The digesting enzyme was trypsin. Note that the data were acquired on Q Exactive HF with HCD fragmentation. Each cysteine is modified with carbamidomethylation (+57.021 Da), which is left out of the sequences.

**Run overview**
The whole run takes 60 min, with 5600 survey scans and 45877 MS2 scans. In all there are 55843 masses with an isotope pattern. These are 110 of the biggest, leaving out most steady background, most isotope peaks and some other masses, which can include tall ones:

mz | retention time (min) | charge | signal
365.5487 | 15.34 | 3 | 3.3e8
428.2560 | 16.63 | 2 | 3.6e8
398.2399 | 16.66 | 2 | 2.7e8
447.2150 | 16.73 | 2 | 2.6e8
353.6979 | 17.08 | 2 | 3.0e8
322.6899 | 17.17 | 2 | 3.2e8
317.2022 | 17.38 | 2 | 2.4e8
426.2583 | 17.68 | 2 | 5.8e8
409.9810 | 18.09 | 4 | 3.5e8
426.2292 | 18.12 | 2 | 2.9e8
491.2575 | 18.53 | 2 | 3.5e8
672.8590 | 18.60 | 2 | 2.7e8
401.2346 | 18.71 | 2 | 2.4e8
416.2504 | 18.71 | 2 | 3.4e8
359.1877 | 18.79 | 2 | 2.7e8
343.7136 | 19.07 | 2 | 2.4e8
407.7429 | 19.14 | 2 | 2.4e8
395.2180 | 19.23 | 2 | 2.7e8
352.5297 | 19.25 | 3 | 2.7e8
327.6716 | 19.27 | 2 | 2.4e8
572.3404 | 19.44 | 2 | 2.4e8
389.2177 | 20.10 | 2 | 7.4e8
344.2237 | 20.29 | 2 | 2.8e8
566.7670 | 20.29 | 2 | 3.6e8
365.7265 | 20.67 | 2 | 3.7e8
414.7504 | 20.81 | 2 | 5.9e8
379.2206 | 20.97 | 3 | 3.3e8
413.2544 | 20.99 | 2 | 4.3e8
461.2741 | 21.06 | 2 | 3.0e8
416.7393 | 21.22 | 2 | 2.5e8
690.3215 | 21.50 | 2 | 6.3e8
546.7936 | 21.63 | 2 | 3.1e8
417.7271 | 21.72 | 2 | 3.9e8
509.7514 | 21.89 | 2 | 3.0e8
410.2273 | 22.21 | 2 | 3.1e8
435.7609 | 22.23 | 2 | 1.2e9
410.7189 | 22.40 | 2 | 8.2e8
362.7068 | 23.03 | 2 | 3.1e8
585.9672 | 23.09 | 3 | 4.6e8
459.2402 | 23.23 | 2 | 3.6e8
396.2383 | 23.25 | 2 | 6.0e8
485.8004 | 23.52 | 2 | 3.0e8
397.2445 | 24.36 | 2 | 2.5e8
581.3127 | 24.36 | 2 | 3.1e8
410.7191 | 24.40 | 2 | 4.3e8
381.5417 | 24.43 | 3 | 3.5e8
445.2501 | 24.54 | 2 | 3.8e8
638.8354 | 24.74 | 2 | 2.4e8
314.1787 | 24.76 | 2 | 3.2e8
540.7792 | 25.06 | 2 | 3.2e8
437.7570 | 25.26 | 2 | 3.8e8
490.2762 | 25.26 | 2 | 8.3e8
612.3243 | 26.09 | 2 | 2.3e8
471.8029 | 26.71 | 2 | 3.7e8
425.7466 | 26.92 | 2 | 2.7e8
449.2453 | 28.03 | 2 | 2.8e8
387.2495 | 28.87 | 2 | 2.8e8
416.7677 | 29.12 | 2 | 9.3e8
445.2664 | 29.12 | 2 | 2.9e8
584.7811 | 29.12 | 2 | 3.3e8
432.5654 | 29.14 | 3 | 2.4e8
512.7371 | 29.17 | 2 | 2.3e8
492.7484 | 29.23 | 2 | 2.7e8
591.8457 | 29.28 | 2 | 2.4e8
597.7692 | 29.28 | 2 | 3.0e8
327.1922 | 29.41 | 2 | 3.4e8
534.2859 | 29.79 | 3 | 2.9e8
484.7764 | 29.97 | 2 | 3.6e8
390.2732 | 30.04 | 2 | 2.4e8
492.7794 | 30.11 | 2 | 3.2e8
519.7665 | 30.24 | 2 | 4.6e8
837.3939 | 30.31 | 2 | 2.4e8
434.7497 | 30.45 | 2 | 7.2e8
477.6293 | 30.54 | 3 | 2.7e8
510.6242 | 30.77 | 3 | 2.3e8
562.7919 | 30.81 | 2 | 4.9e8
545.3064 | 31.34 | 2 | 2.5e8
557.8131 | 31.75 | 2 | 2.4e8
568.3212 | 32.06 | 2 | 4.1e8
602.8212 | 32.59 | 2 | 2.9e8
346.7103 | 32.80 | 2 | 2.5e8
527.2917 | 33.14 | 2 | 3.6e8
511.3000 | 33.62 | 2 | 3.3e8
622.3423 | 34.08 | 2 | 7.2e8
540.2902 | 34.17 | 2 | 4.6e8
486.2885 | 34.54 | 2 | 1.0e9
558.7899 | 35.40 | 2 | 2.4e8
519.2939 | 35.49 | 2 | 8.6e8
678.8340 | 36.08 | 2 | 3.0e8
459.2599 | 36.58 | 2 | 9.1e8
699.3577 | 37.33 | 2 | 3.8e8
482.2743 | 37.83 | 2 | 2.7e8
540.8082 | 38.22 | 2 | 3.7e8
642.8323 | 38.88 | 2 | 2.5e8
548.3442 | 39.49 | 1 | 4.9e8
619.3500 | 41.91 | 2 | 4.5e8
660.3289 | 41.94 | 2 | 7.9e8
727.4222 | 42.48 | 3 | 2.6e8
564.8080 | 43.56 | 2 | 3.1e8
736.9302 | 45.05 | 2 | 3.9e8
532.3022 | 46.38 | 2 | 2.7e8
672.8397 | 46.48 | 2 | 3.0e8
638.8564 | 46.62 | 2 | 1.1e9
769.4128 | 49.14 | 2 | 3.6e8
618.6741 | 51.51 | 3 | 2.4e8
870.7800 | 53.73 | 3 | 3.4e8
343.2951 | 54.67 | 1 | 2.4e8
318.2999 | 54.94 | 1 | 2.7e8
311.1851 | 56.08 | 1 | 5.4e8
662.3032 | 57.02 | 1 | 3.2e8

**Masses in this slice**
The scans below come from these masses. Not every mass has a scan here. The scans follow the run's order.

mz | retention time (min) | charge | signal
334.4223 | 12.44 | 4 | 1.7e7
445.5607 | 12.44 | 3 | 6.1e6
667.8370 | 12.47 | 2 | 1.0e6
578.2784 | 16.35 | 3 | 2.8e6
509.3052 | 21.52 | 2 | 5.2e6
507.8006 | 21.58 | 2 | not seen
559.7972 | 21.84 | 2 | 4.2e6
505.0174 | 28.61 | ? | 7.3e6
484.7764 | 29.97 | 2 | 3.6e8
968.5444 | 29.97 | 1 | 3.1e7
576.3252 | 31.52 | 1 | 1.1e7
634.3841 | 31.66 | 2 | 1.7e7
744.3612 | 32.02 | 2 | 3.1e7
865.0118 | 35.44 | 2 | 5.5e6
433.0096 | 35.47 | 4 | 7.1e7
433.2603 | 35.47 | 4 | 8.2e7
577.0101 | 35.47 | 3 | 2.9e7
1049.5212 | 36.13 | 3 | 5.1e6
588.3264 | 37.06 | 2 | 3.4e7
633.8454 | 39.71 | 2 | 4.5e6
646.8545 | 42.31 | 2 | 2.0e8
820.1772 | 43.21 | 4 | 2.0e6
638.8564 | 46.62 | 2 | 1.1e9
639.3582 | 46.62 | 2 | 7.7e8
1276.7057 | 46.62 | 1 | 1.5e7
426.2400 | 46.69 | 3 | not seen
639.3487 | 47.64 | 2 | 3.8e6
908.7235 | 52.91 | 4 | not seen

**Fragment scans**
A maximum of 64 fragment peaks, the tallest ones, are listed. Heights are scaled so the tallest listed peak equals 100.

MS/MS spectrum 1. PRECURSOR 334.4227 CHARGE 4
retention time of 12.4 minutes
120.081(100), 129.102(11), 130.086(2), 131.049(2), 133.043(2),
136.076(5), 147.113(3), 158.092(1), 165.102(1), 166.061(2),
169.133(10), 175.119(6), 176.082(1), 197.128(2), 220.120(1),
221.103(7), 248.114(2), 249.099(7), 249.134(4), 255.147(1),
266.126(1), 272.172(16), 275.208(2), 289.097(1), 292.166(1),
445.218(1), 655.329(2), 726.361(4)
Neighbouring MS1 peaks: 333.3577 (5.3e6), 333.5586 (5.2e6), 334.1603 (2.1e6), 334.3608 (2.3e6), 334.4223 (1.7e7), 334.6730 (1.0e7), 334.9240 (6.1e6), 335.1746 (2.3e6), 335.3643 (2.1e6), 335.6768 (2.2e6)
Peptide: FQHPVAGCYKK - 90%
Fragment matches: 120.08 is imm(F) | 129.10 is y1-H2O | 130.09 is y1-NH3 | 133.04 is imm(C(cam)) | 136.08 is imm(Y) | 147.11 is y1 | 169.13 is internal PV-CO | 197.13 is internal PV | 266.13 is internal QH | 275.21 is y2 | 289.10 is internal AGC | 292.17 is internal YK | 655.33 is y5 | 726.36 is y6

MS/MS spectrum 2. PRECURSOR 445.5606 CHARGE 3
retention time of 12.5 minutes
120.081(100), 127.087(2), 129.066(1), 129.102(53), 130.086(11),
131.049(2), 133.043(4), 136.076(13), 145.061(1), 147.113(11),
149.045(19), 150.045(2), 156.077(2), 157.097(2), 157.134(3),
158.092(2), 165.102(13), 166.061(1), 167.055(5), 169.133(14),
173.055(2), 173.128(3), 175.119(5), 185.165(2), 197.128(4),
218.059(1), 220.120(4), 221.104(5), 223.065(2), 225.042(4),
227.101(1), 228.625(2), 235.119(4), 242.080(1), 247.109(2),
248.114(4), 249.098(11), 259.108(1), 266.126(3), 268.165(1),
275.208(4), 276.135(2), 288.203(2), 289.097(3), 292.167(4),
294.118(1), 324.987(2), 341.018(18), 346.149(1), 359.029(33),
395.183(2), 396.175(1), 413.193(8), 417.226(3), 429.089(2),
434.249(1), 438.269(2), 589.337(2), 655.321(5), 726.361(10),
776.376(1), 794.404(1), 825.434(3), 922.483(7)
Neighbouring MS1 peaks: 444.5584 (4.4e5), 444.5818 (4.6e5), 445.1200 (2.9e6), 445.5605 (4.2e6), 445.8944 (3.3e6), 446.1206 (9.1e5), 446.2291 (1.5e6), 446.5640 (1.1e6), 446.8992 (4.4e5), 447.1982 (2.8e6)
The same neutral mass as scan 1, at another charge and at about the same time. Shared peaks include scan 1's y1, y2, y5 and y6.
Peptide: FQHPVAGCYKK - 99%
Fragment matches: 120.08 is imm(F) | 129.07 is internal AG | 129.10 is y1-H2O | 130.09 is y1-NH3 | 133.04 is imm(C(cam)) | 136.08 is imm(Y) | 147.11 is y1 | 169.13 is internal PV-CO | 197.13 is internal PV | 218.06 is internal GC | 235.12 is internal HP | 247.11 is b4-NH3^2 | 259.11 is b2-NH3 | 266.13 is internal QH | 268.17 is internal PVA | 275.21 is y2 | 276.14 is b2 | 289.10 is internal AGC | 292.17 is internal YK | 395.18 is b3-H2O | 413.19 is b3 | 438.27 is y3 | 655.32 is y5 | 726.36 is y6 | 825.43 is y7 | 922.48 is y8

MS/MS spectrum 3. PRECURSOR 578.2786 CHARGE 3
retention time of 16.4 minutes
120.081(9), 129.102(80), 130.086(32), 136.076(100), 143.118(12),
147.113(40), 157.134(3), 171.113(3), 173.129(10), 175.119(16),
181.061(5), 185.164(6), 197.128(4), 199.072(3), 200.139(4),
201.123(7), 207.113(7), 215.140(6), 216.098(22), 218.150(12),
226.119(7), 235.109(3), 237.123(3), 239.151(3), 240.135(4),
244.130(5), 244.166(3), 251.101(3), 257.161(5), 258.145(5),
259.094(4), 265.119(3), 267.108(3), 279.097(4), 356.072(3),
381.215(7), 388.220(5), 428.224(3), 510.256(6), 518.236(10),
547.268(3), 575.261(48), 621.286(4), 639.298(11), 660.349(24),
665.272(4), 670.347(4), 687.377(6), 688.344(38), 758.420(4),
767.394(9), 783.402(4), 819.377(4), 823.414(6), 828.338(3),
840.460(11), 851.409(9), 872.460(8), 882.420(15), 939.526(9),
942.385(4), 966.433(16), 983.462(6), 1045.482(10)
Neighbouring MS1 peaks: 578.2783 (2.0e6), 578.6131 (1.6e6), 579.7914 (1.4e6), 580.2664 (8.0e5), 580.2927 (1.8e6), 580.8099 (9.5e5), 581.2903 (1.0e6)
Peptide: RMTEGIYDKEEYAK - 99%
Fragment matches: 129.10 is y1-H2O | 130.09 is y1-NH3 | 136.08 is imm(Y) | 143.12 is internal GI-CO | 147.11 is y1 | 171.11 is internal GI | 200.14 is y2-H2O | 201.12 is y2-NH3 | 207.11 is internal YA-CO | 218.15 is y2 | 235.11 is internal YA | 240.14 is internal KE-H2O | 244.13 is internal DK | 251.10 is internal YD-CO | 258.15 is internal KE | 259.09 is internal EE | 279.10 is internal YD | 381.22 is y3 | 510.26 is y4 | 518.24 is b4 | 547.27 is a5 | 575.26 is b5 | 621.29 is y5-H2O | 639.30 is y5 | 660.35 is a6 | 688.34 is b6 | 767.39 is y6 | 823.41 is a7 | 851.41 is b7 | 882.42 is y7 | 966.43 is b8 | 1045.48 is y8

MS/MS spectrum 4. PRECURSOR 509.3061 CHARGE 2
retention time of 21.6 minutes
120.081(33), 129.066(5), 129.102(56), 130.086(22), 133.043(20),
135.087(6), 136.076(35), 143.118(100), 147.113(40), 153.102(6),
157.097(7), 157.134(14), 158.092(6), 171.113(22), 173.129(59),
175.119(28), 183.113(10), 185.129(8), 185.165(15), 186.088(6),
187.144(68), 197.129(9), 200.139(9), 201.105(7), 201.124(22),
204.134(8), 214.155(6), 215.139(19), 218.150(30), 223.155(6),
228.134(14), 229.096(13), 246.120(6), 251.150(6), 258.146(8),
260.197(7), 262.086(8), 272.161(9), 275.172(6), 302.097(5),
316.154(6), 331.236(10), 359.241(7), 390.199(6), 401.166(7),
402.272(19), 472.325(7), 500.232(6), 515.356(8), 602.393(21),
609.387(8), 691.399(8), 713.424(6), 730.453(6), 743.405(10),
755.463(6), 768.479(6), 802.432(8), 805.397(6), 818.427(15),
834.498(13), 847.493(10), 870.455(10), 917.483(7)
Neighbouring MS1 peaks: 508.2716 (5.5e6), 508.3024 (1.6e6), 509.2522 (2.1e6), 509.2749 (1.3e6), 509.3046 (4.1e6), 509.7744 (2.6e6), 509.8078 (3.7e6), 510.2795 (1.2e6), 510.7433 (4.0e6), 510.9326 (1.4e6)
Peptide: GLNQSIAIAK via the M+3 peak - 99%
Fragment matches: 129.10 is y1-H2O | 130.09 is y1-NH3 | 143.12 is a2 | 147.11 is y1 | 153.10 is b2-H2O | 171.11 is b2 | 200.14 is y2-H2O | 201.12 is y2-NH3 | 218.15 is y2 | 272.16 is internal SIA | 331.24 is y3 | 402.27 is y4 | 515.36 is y5 | 602.39 is y6 | 713.42 is y7-NH3 | 730.45 is y7

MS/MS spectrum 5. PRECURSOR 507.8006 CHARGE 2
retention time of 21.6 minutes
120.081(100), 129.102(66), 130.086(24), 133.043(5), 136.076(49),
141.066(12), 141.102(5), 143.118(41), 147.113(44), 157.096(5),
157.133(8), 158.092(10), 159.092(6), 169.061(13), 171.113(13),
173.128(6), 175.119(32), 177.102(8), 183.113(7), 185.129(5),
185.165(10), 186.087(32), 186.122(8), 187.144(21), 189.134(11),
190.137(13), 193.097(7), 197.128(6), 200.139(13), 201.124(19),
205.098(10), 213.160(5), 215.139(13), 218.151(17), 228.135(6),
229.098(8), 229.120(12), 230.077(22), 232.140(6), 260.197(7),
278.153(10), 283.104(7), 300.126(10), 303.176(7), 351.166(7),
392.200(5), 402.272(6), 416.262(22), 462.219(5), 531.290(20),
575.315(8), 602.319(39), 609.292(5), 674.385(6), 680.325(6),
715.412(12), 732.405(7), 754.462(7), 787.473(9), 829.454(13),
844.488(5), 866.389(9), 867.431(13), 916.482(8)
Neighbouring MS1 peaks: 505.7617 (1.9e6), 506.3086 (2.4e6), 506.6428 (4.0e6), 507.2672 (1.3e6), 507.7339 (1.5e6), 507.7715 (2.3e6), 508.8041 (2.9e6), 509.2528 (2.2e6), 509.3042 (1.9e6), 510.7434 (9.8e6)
Peptide: GLNQSIAIAK - 70%
Fragment matches: 129.10 is y1-H2O | 130.09 is y1-NH3 | 143.12 is a2 | 147.11 is y1 | 171.11 is b2 | 200.14 is y2-H2O | 201.12 is y2-NH3 | 218.15 is y2 | 402.27 is y4 | 844.49 is y8

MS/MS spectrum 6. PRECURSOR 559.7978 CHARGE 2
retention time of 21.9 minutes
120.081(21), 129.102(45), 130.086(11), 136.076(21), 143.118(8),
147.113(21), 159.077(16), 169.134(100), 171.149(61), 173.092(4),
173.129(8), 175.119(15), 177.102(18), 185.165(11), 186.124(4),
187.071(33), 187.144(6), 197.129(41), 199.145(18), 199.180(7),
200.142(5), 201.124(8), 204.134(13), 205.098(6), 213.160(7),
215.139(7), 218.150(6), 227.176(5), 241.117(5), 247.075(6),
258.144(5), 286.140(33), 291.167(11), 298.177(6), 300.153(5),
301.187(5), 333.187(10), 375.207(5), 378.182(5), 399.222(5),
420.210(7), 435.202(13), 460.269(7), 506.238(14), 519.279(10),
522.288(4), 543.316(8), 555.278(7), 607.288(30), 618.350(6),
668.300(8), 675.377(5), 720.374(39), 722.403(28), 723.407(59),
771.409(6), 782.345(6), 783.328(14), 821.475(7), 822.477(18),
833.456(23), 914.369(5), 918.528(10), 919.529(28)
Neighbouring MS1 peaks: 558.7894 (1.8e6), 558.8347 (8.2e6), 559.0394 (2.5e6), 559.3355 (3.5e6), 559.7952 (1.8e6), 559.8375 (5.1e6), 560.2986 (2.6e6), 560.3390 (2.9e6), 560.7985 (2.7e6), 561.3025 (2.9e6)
Peptide: DAVILTAGCAK - 99%
Fragment matches: 129.10 is y1-H2O | 130.09 is y1-NH3 | 147.11 is y1 | 159.08 is a2 | 187.07 is b2 | 201.12 is y2-NH3 | 218.15 is y2 | 258.14 is a3 | 286.14 is b3 | 378.18 is y3 | 399.22 is b4 | 435.20 is y4 | 506.24 is y5 | 607.29 is y6 | 720.37 is y7 | 723.41 is b8-H2O | 833.46 is y8

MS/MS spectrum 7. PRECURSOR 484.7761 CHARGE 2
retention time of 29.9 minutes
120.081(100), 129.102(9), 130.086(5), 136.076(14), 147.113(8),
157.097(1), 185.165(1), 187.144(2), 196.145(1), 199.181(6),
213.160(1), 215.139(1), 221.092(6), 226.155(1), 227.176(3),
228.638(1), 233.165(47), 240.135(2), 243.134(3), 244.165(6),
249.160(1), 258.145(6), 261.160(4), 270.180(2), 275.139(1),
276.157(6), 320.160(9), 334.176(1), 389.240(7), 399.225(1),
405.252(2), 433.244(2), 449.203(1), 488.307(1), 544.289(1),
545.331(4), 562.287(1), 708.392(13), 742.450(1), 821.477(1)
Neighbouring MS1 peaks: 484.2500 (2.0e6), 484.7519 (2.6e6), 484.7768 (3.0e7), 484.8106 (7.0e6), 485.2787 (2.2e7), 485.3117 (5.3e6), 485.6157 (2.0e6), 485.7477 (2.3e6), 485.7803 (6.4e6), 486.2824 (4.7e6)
Peptide: FIYGVLEK - 99%
Fragment matches: 120.08 is imm(F) | 129.10 is y1-H2O | 130.09 is y1-NH3 | 136.08 is imm(Y) | 147.11 is y1 | 157.10 is internal GV | 185.17 is internal VL-CO | 213.16 is internal VL | 215.14 is internal LE-CO | 221.09 is internal YG | 233.17 is a2 | 243.13 is internal LE | 258.15 is y2-H2O | 261.16 is b2 | 270.18 is internal GVL | 276.16 is y2 | 320.16 is internal YGV | 334.18 is internal IYG | 389.24 is y3 | 399.23 is internal GVLE | 433.24 is internal IYGV | 488.31 is y4 | 545.33 is y5 | 708.39 is y6 | 821.48 is y7

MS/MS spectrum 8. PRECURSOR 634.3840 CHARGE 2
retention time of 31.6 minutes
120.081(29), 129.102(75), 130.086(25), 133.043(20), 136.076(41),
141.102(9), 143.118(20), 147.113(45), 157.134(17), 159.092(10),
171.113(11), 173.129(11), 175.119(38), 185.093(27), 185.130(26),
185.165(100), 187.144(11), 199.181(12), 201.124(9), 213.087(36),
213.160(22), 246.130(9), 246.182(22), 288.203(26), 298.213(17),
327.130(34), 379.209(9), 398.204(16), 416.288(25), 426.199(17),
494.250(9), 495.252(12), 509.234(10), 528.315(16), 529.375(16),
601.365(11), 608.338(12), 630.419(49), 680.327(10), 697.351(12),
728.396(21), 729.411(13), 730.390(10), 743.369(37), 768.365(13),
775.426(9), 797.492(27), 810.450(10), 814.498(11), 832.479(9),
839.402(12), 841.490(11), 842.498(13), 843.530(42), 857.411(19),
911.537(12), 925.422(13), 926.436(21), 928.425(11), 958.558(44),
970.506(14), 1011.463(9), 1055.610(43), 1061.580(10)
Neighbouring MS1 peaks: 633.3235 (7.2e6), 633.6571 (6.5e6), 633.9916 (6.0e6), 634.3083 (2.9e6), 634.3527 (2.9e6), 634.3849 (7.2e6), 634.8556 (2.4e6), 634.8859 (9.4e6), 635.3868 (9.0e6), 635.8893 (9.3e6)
Peptide: LVPDNVTIGIVK - 99%
Fragment matches: 129.10 is y1-H2O | 130.09 is y1-NH3 | 147.11 is y1 | 185.17 is a2 | 213.16 is b2 | 246.18 is y2 | 327.13 is internal PDN | 416.29 is y4 | 426.20 is internal VPDN | 529.38 is y5 | 630.42 is y6 | 843.53 is y8 | 958.56 is y9 | 1055.61 is y10

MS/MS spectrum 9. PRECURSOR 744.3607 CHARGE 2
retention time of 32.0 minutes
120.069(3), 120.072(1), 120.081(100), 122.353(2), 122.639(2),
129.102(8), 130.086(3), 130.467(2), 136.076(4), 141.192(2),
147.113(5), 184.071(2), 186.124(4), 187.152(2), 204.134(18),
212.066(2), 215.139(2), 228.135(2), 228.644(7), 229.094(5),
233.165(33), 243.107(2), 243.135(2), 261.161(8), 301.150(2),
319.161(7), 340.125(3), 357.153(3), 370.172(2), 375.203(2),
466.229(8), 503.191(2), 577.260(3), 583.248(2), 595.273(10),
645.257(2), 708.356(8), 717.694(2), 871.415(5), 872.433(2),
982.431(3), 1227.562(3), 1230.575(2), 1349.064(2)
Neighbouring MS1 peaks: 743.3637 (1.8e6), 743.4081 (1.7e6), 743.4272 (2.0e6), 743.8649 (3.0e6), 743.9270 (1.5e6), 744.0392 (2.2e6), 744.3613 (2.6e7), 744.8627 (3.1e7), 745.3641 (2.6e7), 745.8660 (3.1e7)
Peptide: FLNNQYIEFDGK - 99%
Fragment matches: 120.08 is imm(F) | 129.10 is y1-H2O | 130.09 is y1-NH3 | 136.08 is imm(Y) | 147.11 is y1 | 186.12 is y2-H2O | 204.13 is y2 | 215.14 is internal IE-CO | 228.14 is internal LN | 229.09 is internal NN | 233.17 is a2 | 243.11 is internal NQ | 243.14 is internal IE | 261.16 is b2 | 301.15 is y3-H2O | 319.16 is y3 | 357.15 is internal NNQ | 375.20 is b3 | 466.23 is y4 | 577.26 is y5-H2O | 595.27 is y5 | 708.36 is y6 | 871.42 is y7 | 1227.56 is y10

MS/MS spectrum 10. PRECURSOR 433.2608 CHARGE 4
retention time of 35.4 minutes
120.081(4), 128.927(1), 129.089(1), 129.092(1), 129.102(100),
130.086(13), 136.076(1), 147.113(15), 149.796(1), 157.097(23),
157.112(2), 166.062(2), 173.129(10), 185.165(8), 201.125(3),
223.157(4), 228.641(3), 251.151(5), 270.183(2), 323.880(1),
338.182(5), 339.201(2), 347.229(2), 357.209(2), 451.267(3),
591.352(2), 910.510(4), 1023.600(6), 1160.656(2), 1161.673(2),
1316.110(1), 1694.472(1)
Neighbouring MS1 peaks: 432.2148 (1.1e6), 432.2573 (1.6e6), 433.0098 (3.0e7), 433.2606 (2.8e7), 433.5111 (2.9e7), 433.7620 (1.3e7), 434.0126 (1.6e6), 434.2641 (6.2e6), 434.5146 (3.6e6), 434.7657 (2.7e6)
Peptide: VGVLSIHLYRPFSIK via the M+1 peak - 99%
Fragment matches: 120.08 is imm(F) | 129.10 is a2 | 130.09 is y1-NH3 | 136.08 is imm(Y) | 147.11 is y1 | 157.10 is b2 | 173.13 is internal LS-CO | 201.13 is internal LS | 223.16 is internal IH-CO | 251.15 is internal IH | 270.18 is internal GVL | 338.18 is internal SIH | 347.23 is y3 | 451.27 is internal LSIH | 591.35 is y5 | 910.51 is y7 | 1023.60 is y8 | 1160.66 is y9

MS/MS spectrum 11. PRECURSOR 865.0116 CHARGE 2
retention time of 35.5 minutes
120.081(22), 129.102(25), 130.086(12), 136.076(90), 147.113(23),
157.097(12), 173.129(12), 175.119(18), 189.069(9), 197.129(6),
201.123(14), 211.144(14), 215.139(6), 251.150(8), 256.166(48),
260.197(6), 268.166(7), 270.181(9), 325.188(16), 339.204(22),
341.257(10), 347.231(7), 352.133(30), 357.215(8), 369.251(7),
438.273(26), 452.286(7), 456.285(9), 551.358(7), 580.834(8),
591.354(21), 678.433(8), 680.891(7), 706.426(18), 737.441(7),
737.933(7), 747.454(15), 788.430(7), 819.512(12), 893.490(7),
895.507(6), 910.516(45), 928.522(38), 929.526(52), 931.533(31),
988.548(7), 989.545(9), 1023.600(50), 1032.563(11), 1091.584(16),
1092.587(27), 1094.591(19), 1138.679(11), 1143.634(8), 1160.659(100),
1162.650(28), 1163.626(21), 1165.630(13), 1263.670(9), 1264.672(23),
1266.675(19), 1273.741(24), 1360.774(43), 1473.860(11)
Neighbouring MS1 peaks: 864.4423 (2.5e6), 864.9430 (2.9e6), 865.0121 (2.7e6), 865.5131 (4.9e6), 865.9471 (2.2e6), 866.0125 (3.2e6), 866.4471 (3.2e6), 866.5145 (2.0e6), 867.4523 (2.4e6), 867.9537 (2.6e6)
Peptide: VGVLSIHLYRPFSIK - 99%
Fragment matches: 120.08 is imm(F) | 129.10 is a2 | 130.09 is y1-NH3 | 136.08 is imm(Y) | 147.11 is y1 | 157.10 is b2 | 173.13 is internal LS-CO | 201.12 is internal LS | 251.15 is internal IH | 256.17 is b3 | 260.20 is y2 | 270.18 is internal GVL | 341.26 is a4 | 347.23 is y3 | 357.22 is internal GVLS | 369.25 is b4 | 438.27 is b5-H2O | 456.29 is b5 | 551.36 is b6-H2O | 580.83 is y9^2 | 591.35 is y5 | 678.43 is a7 | 680.89 is y11^2 | 706.43 is b7 | 737.44 is y12^2 | 747.45 is y6 | 819.51 is b8 | 893.49 is y7-NH3 | 910.52 is y7 | 1023.60 is y8 | 1138.68 is b10 | 1143.63 is y9-NH3 | 1160.66 is y9 | 1273.74 is y10 | 1360.77 is y11 | 1473.86 is y12

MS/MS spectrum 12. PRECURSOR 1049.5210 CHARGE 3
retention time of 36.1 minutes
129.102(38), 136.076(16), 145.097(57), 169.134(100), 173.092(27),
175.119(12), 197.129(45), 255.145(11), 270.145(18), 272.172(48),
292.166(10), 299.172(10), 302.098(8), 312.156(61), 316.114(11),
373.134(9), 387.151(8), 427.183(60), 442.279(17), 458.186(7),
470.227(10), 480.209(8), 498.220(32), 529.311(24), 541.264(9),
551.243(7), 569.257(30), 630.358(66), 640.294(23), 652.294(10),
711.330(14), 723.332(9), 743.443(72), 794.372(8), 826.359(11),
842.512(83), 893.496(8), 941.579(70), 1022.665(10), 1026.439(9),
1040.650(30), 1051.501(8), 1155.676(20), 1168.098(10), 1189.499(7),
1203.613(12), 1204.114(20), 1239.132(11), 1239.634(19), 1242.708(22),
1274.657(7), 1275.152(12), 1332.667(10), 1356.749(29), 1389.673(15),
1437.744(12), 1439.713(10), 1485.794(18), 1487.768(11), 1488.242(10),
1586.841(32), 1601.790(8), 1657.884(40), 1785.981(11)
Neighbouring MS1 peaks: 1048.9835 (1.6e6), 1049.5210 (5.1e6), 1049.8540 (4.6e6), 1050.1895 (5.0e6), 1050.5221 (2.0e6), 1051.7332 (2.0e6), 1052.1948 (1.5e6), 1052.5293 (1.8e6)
Peptide: TAPVDDAAAADEAYKATENSDVVVITSGIPR - 99%
Fragment matches: 136.08 is imm(Y) | 145.10 is a2 | 169.13 is internal PV-CO | 173.09 is b2 | 175.12 is y1 | 197.13 is internal PV | 255.15 is y2-NH3 | 270.15 is b3 | 272.17 is y2 | 292.17 is internal YK | 302.10 is internal DDA | 312.16 is internal PVD | 316.11 is internal ADE | 373.13 is internal DDAA | 387.15 is internal AADE | 427.18 is internal PVDD | 442.28 is y4 | 498.22 is internal PVDDA | 529.31 is y5 | 569.26 is internal PVDDAA | 630.36 is y6 | 652.29 is b7-H2O | 723.33 is b8-H2O | 743.44 is y7 | 794.37 is b9-H2O | 842.51 is y8 | 893.50 is y17^2 | 941.58 is y9 | 1040.65 is y10 | 1155.68 is y11 | 1168.10 is y22^2 | 1203.61 is y23^2 | 1204.11 is y23^2 isotope | 1239.13 is y24^2 | 1239.63 is y24^2 isotope | 1242.71 is y12 | 1274.66 is y25^2 | 1275.15 is y25^2 isotope | 1356.75 is y13 | 1389.67 is y27^2 | 1485.79 is y14 | 1586.84 is y15 | 1657.88 is y16 | 1785.98 is y17

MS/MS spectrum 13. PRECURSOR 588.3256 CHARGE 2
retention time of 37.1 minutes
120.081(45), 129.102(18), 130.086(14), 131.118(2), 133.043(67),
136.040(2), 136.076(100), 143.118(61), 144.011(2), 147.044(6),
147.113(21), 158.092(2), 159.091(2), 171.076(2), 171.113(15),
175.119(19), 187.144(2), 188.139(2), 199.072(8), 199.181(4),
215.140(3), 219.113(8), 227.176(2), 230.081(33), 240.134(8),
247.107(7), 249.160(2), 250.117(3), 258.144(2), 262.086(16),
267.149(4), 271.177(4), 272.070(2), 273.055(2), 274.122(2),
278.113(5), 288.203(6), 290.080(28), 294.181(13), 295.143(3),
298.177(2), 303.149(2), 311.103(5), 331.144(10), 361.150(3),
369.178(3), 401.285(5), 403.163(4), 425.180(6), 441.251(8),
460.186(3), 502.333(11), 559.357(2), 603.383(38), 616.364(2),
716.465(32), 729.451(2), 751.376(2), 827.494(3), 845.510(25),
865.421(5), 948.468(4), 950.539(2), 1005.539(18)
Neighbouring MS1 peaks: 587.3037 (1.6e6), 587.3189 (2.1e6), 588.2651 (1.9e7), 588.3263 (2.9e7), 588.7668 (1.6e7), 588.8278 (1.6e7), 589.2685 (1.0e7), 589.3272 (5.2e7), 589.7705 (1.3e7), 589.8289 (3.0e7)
Peptide: GLCEITTLLR - 99%
Fragment matches: 133.04 is imm(C(cam)) | 143.12 is a2 | 158.09 is y1-NH3 | 171.11 is b2 | 175.12 is y1 | 271.18 is y2-NH3 | 288.20 is y2 | 303.15 is a3 | 331.14 is b3 | 401.29 is y3 | 403.16 is internal LCE | 460.19 is b4 | 502.33 is y4 | 603.38 is y5 | 716.47 is y6 | 827.49 is y7-H2O | 845.51 is y7 | 1005.54 is y8

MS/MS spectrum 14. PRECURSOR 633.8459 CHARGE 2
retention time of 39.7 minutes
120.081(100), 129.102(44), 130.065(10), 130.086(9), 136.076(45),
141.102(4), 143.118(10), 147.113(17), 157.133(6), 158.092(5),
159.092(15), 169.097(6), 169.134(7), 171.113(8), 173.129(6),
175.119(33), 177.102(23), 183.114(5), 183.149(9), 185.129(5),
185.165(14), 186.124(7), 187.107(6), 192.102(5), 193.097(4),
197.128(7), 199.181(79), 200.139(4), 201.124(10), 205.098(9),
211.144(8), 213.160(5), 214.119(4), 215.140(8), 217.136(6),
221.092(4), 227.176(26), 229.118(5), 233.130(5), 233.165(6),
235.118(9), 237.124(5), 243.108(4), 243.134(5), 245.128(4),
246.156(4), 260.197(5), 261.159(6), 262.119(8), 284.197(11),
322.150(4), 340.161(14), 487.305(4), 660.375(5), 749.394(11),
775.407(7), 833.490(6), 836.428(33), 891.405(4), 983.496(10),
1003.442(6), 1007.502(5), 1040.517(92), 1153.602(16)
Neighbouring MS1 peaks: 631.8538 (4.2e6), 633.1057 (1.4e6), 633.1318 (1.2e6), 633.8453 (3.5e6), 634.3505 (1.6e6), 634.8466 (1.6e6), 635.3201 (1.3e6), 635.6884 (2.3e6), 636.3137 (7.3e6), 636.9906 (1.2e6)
Peptide: ILGFSDFQIAR - 99%
Fragment matches: 120.08 is imm(F) | 143.12 is internal LG-CO | 157.13 is internal IA-CO | 158.09 is y1-NH3 | 171.11 is internal LG | 175.12 is y1 | 177.10 is internal GF-CO | 185.13 is internal IA | 199.18 is a2 | 205.10 is internal GF | 227.18 is b2 | 246.16 is y2 | 284.20 is b3 | 749.39 is y6 | 836.43 is y7 | 983.50 is y8 | 1040.52 is y9 | 1153.60 is y10

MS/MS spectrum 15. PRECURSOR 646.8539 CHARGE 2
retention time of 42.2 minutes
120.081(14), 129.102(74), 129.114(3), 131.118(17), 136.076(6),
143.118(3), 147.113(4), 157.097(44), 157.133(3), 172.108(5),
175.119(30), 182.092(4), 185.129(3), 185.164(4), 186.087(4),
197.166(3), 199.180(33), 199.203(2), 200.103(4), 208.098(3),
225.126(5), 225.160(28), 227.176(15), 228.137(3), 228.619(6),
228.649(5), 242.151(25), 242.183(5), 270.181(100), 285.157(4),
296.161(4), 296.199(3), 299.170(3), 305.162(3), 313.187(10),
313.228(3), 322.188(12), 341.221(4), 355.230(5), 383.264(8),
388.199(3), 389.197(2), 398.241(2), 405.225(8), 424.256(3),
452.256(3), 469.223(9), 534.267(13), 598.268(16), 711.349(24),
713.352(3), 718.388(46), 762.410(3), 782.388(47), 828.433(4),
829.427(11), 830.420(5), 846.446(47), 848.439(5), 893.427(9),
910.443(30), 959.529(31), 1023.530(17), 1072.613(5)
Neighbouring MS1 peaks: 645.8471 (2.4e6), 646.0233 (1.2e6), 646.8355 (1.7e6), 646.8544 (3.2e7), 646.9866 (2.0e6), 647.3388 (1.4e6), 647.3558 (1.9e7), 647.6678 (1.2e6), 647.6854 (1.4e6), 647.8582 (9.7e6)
Peptide: GVILQALEM[Oxidation]FR - 99%
Fragment matches: 120.08 is imm(F) | 129.10 is a2 | 129.11 is imm(R) | 157.10 is b2 | 157.13 is internal AL-CO | 172.11 is internal QA-CO | 175.12 is y1 | 185.13 is internal AL | 199.18 is internal IL-CO | 200.10 is internal QA | 227.18 is internal IL | 242.15 is internal LQ | 270.18 is b3 | 305.16 is y2-NH3 | 313.19 is internal LQA | 322.19 is y2 | 383.26 is b4 | 405.23 is y3-CH4SO | 469.22 is y3 | 534.27 is y4-CH4SO | 598.27 is y4 | 711.35 is y5 | 718.39 is y6-CH4SO | 782.39 is y6 | 846.45 is y7-CH4SO | 893.43 is y7-NH3 | 910.44 is y7 | 959.53 is y8-CH4SO | 1023.53 is y8 | 1072.61 is y9-CH4SO

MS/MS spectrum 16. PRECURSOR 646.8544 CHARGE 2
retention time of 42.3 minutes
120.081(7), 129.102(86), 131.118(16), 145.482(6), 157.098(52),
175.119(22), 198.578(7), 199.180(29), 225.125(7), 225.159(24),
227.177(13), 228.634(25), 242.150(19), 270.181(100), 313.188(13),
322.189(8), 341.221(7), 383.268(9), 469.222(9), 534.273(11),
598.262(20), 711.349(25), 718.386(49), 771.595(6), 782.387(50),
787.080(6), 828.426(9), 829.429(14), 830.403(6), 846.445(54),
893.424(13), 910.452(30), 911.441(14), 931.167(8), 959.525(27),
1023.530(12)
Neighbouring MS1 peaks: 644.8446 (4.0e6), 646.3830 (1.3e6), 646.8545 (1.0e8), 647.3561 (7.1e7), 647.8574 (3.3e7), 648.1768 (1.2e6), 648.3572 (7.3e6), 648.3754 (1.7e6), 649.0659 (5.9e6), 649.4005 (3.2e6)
The same precursor as scan 15 and at about the same time. Shared peaks include scan 15's y1, y2, y3, y4, y5, y6, y7 and y8.
Peptide: GVILQALEM[Oxidation]FR - 99%
Fragment matches: 120.08 is imm(F) | 129.10 is a2 | 157.10 is b2 | 175.12 is y1 | 199.18 is internal IL-CO | 227.18 is internal IL | 242.15 is internal LQ | 270.18 is b3 | 313.19 is internal LQA | 322.19 is y2 | 383.27 is b4 | 469.22 is y3 | 598.26 is y4 | 711.35 is y5 | 718.39 is y6-CH4SO | 782.39 is y6 | 846.45 is y7-CH4SO | 893.42 is y7-NH3 | 910.45 is y7 | 959.53 is y8-CH4SO | 1023.53 is y8

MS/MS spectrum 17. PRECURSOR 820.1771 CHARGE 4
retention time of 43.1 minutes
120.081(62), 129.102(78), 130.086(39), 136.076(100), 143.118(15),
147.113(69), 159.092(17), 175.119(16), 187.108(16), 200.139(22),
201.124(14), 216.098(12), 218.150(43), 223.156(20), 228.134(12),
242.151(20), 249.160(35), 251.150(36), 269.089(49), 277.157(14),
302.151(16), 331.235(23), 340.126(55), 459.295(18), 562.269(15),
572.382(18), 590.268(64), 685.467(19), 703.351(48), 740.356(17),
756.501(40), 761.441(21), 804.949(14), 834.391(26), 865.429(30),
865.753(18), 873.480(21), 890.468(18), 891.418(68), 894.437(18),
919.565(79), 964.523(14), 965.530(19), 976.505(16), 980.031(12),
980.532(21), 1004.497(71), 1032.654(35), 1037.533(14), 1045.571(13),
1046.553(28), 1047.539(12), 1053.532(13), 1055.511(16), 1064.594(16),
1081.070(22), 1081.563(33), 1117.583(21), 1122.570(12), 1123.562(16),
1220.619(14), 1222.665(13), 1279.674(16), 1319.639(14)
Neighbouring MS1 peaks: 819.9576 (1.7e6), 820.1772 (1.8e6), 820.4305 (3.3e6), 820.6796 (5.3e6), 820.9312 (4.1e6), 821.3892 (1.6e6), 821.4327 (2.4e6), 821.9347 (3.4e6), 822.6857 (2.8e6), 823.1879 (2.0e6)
Peptide: N[Ammonia-loss]NGALHLMGLLSDGGVHSHNTHLYALLQLAK - 35%; NN[Ammonia-loss]GALHLMGLLSDGGVHSHNTHLYALLQLAK - 35%
Fragment matches for the first candidate: 129.10 is y1-H2O | 130.09 is y1-NH3 | 136.08 is imm(Y) | 147.11 is y1 | 200.14 is y2-H2O | 201.12 is y2-NH3 | 216.10 is internal NT | 218.15 is y2 | 223.16 is internal LH-CO | 242.15 is internal LQ | 249.16 is internal LY-CO | 251.15 is internal LH | 269.09 is b3 | 277.16 is internal LY | 331.24 is y3 | 340.13 is b4 | 459.30 is y4 | 572.38 is y5 | 590.27 is b6 | 685.47 is y6 | 703.35 is b7 | 756.50 is y7 | 761.44 is y13^2 | 804.95 is y14^2 | 834.39 is b8 | 873.48 is y15^2 | 891.42 is b9 | 919.57 is y8 | 976.51 is a10 | 980.03 is y18^2 | 980.53 is y18^2 isotope | 1004.50 is b10 | 1032.65 is y9 | 1037.53 is y19^2 | 1081.07 is y20^2 | 1081.56 is y20^2 isotope | 1117.58 is b11 | 1222.67 is y23^2 | 1279.67 is y24-NH3^2 | 1319.64 is b13

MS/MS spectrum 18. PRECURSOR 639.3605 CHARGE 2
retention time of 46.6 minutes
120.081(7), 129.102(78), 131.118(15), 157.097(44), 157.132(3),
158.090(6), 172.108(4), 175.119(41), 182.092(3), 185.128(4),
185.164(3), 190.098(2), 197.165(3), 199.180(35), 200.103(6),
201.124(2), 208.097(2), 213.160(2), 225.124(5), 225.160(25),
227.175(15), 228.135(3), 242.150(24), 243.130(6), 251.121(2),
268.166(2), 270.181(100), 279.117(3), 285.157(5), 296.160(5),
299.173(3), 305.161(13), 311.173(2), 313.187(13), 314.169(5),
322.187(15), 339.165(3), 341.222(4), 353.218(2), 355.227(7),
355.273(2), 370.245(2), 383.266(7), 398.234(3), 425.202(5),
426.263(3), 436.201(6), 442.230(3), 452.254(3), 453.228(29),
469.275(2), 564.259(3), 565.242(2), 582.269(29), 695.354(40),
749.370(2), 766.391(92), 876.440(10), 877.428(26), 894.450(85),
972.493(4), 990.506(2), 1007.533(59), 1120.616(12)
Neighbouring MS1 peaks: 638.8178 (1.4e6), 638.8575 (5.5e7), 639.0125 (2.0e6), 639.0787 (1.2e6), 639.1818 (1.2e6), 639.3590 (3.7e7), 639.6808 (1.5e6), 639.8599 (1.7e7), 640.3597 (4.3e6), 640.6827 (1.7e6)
Peptide: GVILQALEMFR via the M+1 peak - 99%
Fragment matches: 120.08 is imm(F) | 129.10 is a2 | 157.10 is b2 | 157.13 is internal AL-CO | 158.09 is y1-NH3 | 172.11 is internal QA-CO | 175.12 is y1 | 185.13 is internal AL | 185.16 is internal VI-CO | 199.18 is internal IL-CO | 200.10 is internal QA | 213.16 is internal VI | 227.18 is internal IL | 242.15 is internal LQ | 251.12 is internal MF-CO | 270.18 is b3 | 279.12 is internal MF | 296.16 is internal ALE-H2O | 305.16 is y2-NH3 | 313.19 is internal LQA | 314.17 is internal ALE | 322.19 is y2 | 355.27 is a4 | 383.27 is b4 | 436.20 is y3-NH3 | 442.23 is internal QALE | 453.23 is y3 | 564.26 is y4-H2O | 565.24 is y4-NH3 | 582.27 is y4 | 695.35 is y5 | 749.37 is y6-NH3 | 766.39 is y6 | 876.44 is y7-H2O | 877.43 is y7-NH3 | 894.45 is y7 | 990.51 is y8-NH3 | 1007.53 is y8 | 1120.62 is y9

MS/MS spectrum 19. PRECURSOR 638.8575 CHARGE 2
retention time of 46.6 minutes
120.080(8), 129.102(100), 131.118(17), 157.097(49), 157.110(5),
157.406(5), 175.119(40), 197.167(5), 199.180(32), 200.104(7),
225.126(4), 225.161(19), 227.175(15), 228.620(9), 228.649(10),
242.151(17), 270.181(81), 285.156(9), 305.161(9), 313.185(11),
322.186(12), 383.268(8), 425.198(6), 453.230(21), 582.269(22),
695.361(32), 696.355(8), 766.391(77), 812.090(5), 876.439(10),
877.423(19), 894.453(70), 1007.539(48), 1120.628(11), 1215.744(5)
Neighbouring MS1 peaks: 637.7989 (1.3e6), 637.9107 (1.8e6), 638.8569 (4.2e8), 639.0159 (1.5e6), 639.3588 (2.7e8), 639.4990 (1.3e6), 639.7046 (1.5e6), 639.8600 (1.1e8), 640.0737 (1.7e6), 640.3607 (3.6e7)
Compared with scan 15, this peptide measures about 15.99 Da lighter. The peaks in common include scan 15's b2, b3, b4, y1 and y2. Shifted by that mass: scan 15's y3 to 453.23, y4 to 582.27, y5 to 695.36, y6 to 766.39, y7 to 894.45.
Peptide: GVILQALEMFR - 99%
Fragment matches: 120.08 is imm(F) | 129.10 is a2 | 157.10 is b2 | 157.11 is y1-H2O | 175.12 is y1 | 199.18 is internal IL-CO | 200.10 is internal QA | 227.18 is internal IL | 242.15 is internal LQ | 270.18 is b3 | 305.16 is y2-NH3 | 313.19 is internal LQA | 322.19 is y2 | 383.27 is b4 | 453.23 is y3 | 582.27 is y4 | 695.36 is y5 | 766.39 is y6 | 876.44 is y7-H2O | 877.42 is y7-NH3 | 894.45 is y7 | 1007.54 is y8 | 1120.63 is y9

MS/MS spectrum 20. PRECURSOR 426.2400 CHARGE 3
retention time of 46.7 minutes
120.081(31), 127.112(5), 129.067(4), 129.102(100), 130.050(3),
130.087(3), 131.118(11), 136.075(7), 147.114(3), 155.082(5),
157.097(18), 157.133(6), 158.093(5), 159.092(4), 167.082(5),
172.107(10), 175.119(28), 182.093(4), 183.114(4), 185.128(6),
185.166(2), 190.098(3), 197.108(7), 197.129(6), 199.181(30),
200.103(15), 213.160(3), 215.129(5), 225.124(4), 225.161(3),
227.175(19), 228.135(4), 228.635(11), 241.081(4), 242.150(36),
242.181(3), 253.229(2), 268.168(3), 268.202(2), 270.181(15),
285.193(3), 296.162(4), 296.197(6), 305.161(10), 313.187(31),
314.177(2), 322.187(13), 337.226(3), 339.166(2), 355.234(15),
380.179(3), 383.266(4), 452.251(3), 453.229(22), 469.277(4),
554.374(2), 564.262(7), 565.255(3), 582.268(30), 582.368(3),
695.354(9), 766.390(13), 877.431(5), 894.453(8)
The same neutral mass as scan 19, at another charge and at about the same time. Shared peaks include that scan's b4, y1, y2, y3, y4, y5, y6 and y7.
Peptide: GVILQALEMFR - 99%
Fragment matches: 120.08 is imm(F) | 129.10 is a2 | 157.10 is b2 | 157.13 is internal AL-CO | 158.09 is y1-NH3 | 172.11 is internal QA-CO | 175.12 is y1 | 185.13 is internal AL | 185.17 is internal VI-CO | 199.18 is internal IL-CO | 200.10 is internal QA | 213.16 is internal VI | 227.18 is internal IL | 242.15 is internal LQ | 270.18 is b3 | 305.16 is y2-NH3 | 313.19 is internal LQA | 322.19 is y2 | 355.23 is internal ILQ | 383.27 is b4 | 453.23 is y3 | 564.26 is y4-H2O | 582.27 is y4 | 582.37 is b6 | 695.35 is y5 | 766.39 is y6 | 877.43 is y7-NH3 | 894.45 is y7

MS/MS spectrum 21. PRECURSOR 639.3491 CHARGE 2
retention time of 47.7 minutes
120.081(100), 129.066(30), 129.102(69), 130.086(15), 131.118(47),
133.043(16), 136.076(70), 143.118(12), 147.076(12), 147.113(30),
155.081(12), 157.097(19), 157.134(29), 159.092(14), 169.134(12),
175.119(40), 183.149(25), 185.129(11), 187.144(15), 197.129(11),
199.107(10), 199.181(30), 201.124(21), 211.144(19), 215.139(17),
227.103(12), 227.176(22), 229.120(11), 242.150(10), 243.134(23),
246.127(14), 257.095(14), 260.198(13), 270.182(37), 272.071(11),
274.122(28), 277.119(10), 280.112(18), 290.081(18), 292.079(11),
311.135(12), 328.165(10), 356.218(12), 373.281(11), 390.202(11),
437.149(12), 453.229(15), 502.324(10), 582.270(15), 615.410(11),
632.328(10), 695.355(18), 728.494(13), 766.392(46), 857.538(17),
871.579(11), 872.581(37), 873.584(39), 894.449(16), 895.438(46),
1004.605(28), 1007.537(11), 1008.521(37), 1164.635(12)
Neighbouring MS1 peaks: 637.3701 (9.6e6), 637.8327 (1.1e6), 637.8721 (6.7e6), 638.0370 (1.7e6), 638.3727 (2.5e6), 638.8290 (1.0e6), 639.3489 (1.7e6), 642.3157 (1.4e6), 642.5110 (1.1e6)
Compared with scan 19, the neutral mass is about 0.98 Da heavier. Recurring here: that scan's b2, b3, y1, y3, y4, y5 and y6. Moved by the same mass: scan 19's y7 to 895.44, y8 to 1008.52.
Peptide: GVILQ[Deamidated]ALEMFR - 99%
Fragment matches: 120.08 is imm(F) | 129.10 is a2 | 157.10 is b2 | 175.12 is y1 | 270.18 is b3 | 356.22 is internal ILQ[Deamidated] | 453.23 is y3 | 582.27 is y4 | 695.36 is y5 | 766.39 is y6 | 895.44 is y7 | 1008.52 is y8

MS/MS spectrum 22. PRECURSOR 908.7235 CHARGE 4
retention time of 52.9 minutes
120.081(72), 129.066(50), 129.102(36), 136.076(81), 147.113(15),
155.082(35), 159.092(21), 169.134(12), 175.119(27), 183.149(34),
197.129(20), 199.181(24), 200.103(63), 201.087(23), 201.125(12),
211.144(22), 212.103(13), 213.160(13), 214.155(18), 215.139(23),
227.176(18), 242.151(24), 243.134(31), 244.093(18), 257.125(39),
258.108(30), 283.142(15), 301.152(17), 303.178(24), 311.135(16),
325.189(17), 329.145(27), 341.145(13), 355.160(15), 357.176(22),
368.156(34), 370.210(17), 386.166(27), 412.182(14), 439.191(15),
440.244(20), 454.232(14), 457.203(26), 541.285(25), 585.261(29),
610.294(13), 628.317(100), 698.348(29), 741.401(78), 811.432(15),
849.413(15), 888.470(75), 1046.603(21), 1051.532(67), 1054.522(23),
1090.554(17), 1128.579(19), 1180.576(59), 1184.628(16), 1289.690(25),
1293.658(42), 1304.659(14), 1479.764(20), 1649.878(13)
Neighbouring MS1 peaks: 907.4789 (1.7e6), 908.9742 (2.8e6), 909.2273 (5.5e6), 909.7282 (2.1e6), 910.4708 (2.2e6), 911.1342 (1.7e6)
Peptide: AGAEGAQIIENPILSNFKEGLSVLEYFISTHGAR - 99%
Fragment matches: 120.08 is imm(F) | 129.07 is b2 | 136.08 is imm(Y) | 175.12 is y1 | 183.15 is internal PI-CO | 199.18 is internal II-CO | 200.10 is b3 | 201.09 is internal AE | 201.13 is internal LS | 211.14 is internal PI | 212.10 is internal NP | 213.16 is internal VL | 214.16 is internal QI-CO | 215.14 is internal IE-CO | 227.18 is internal II | 242.15 is internal QI | 243.13 is internal IE | 244.09 is internal EN | 257.13 is internal GAQ | 258.11 is internal GAE | 301.15 is a4 | 303.18 is y3 | 311.14 is b4-H2O | 325.19 is internal NPI | 329.15 is b4 | 341.15 is internal ENP | 357.18 is internal IEN | 368.16 is b5-H2O | 370.21 is internal GAQI | 386.17 is b5 | 439.19 is b6-H2O | 454.23 is internal IENP | 457.20 is b6 | 541.29 is y5 | 585.26 is b7 | 628.32 is y6 | 698.35 is b8 | 741.40 is y7 | 811.43 is b9 | 888.47 is y8 | 1051.53 is y9 | 1054.52 is b11 | 1180.58 is y10 | 1184.63 is y21^2 | 1289.69 is y23^2 | 1293.66 is y11 | 1479.76 is y13 | 1649.88 is y15

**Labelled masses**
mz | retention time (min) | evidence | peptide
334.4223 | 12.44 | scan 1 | FQHPVAGCYKK
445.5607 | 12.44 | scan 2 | FQHPVAGCYKK
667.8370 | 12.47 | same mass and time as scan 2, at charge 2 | FQHPVAGCYKK
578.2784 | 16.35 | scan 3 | RMTEGIYDKEEYAK
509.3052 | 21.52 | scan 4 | GLNQSIAIAK via the M+3 peak
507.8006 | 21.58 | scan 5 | GLNQSIAIAK (uncertain)
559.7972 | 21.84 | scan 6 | DAVILTAGCAK
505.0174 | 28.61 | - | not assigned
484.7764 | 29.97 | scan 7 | FIYGVLEK
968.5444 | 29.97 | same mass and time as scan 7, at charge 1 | FIYGVLEK
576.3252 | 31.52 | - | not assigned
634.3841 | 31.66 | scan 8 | LVPDNVTIGIVK
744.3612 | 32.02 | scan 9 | FLNNQYIEFDGK
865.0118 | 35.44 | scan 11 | VGVLSIHLYRPFSIK
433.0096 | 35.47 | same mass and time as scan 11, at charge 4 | VGVLSIHLYRPFSIK
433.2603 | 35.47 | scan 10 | VGVLSIHLYRPFSIK via the M+1 peak
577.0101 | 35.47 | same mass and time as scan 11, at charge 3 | VGVLSIHLYRPFSIK
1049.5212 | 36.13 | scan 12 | TAPVDDAAAADEAYKATENSDVVVITSGIPR
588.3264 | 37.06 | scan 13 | GLCEITTLLR
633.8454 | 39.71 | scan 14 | ILGFSDFQIAR
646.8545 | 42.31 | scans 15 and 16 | GVILQALEM[Oxidation]FR
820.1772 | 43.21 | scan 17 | N[Ammonia-loss]NGALHLMGLLSDGGVHSHNTHLYALLQLAK (only a guess)
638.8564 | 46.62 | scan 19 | GVILQALEMFR
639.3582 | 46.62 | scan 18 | GVILQALEMFR via the M+1 peak
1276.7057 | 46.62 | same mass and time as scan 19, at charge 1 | GVILQALEMFR
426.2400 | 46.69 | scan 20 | GVILQALEMFR
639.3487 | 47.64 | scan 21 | GVILQ[Deamidated]ALEMFR
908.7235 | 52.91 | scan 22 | AGAEGAQIIENPILSNFKEGLSVLEYFISTHGAR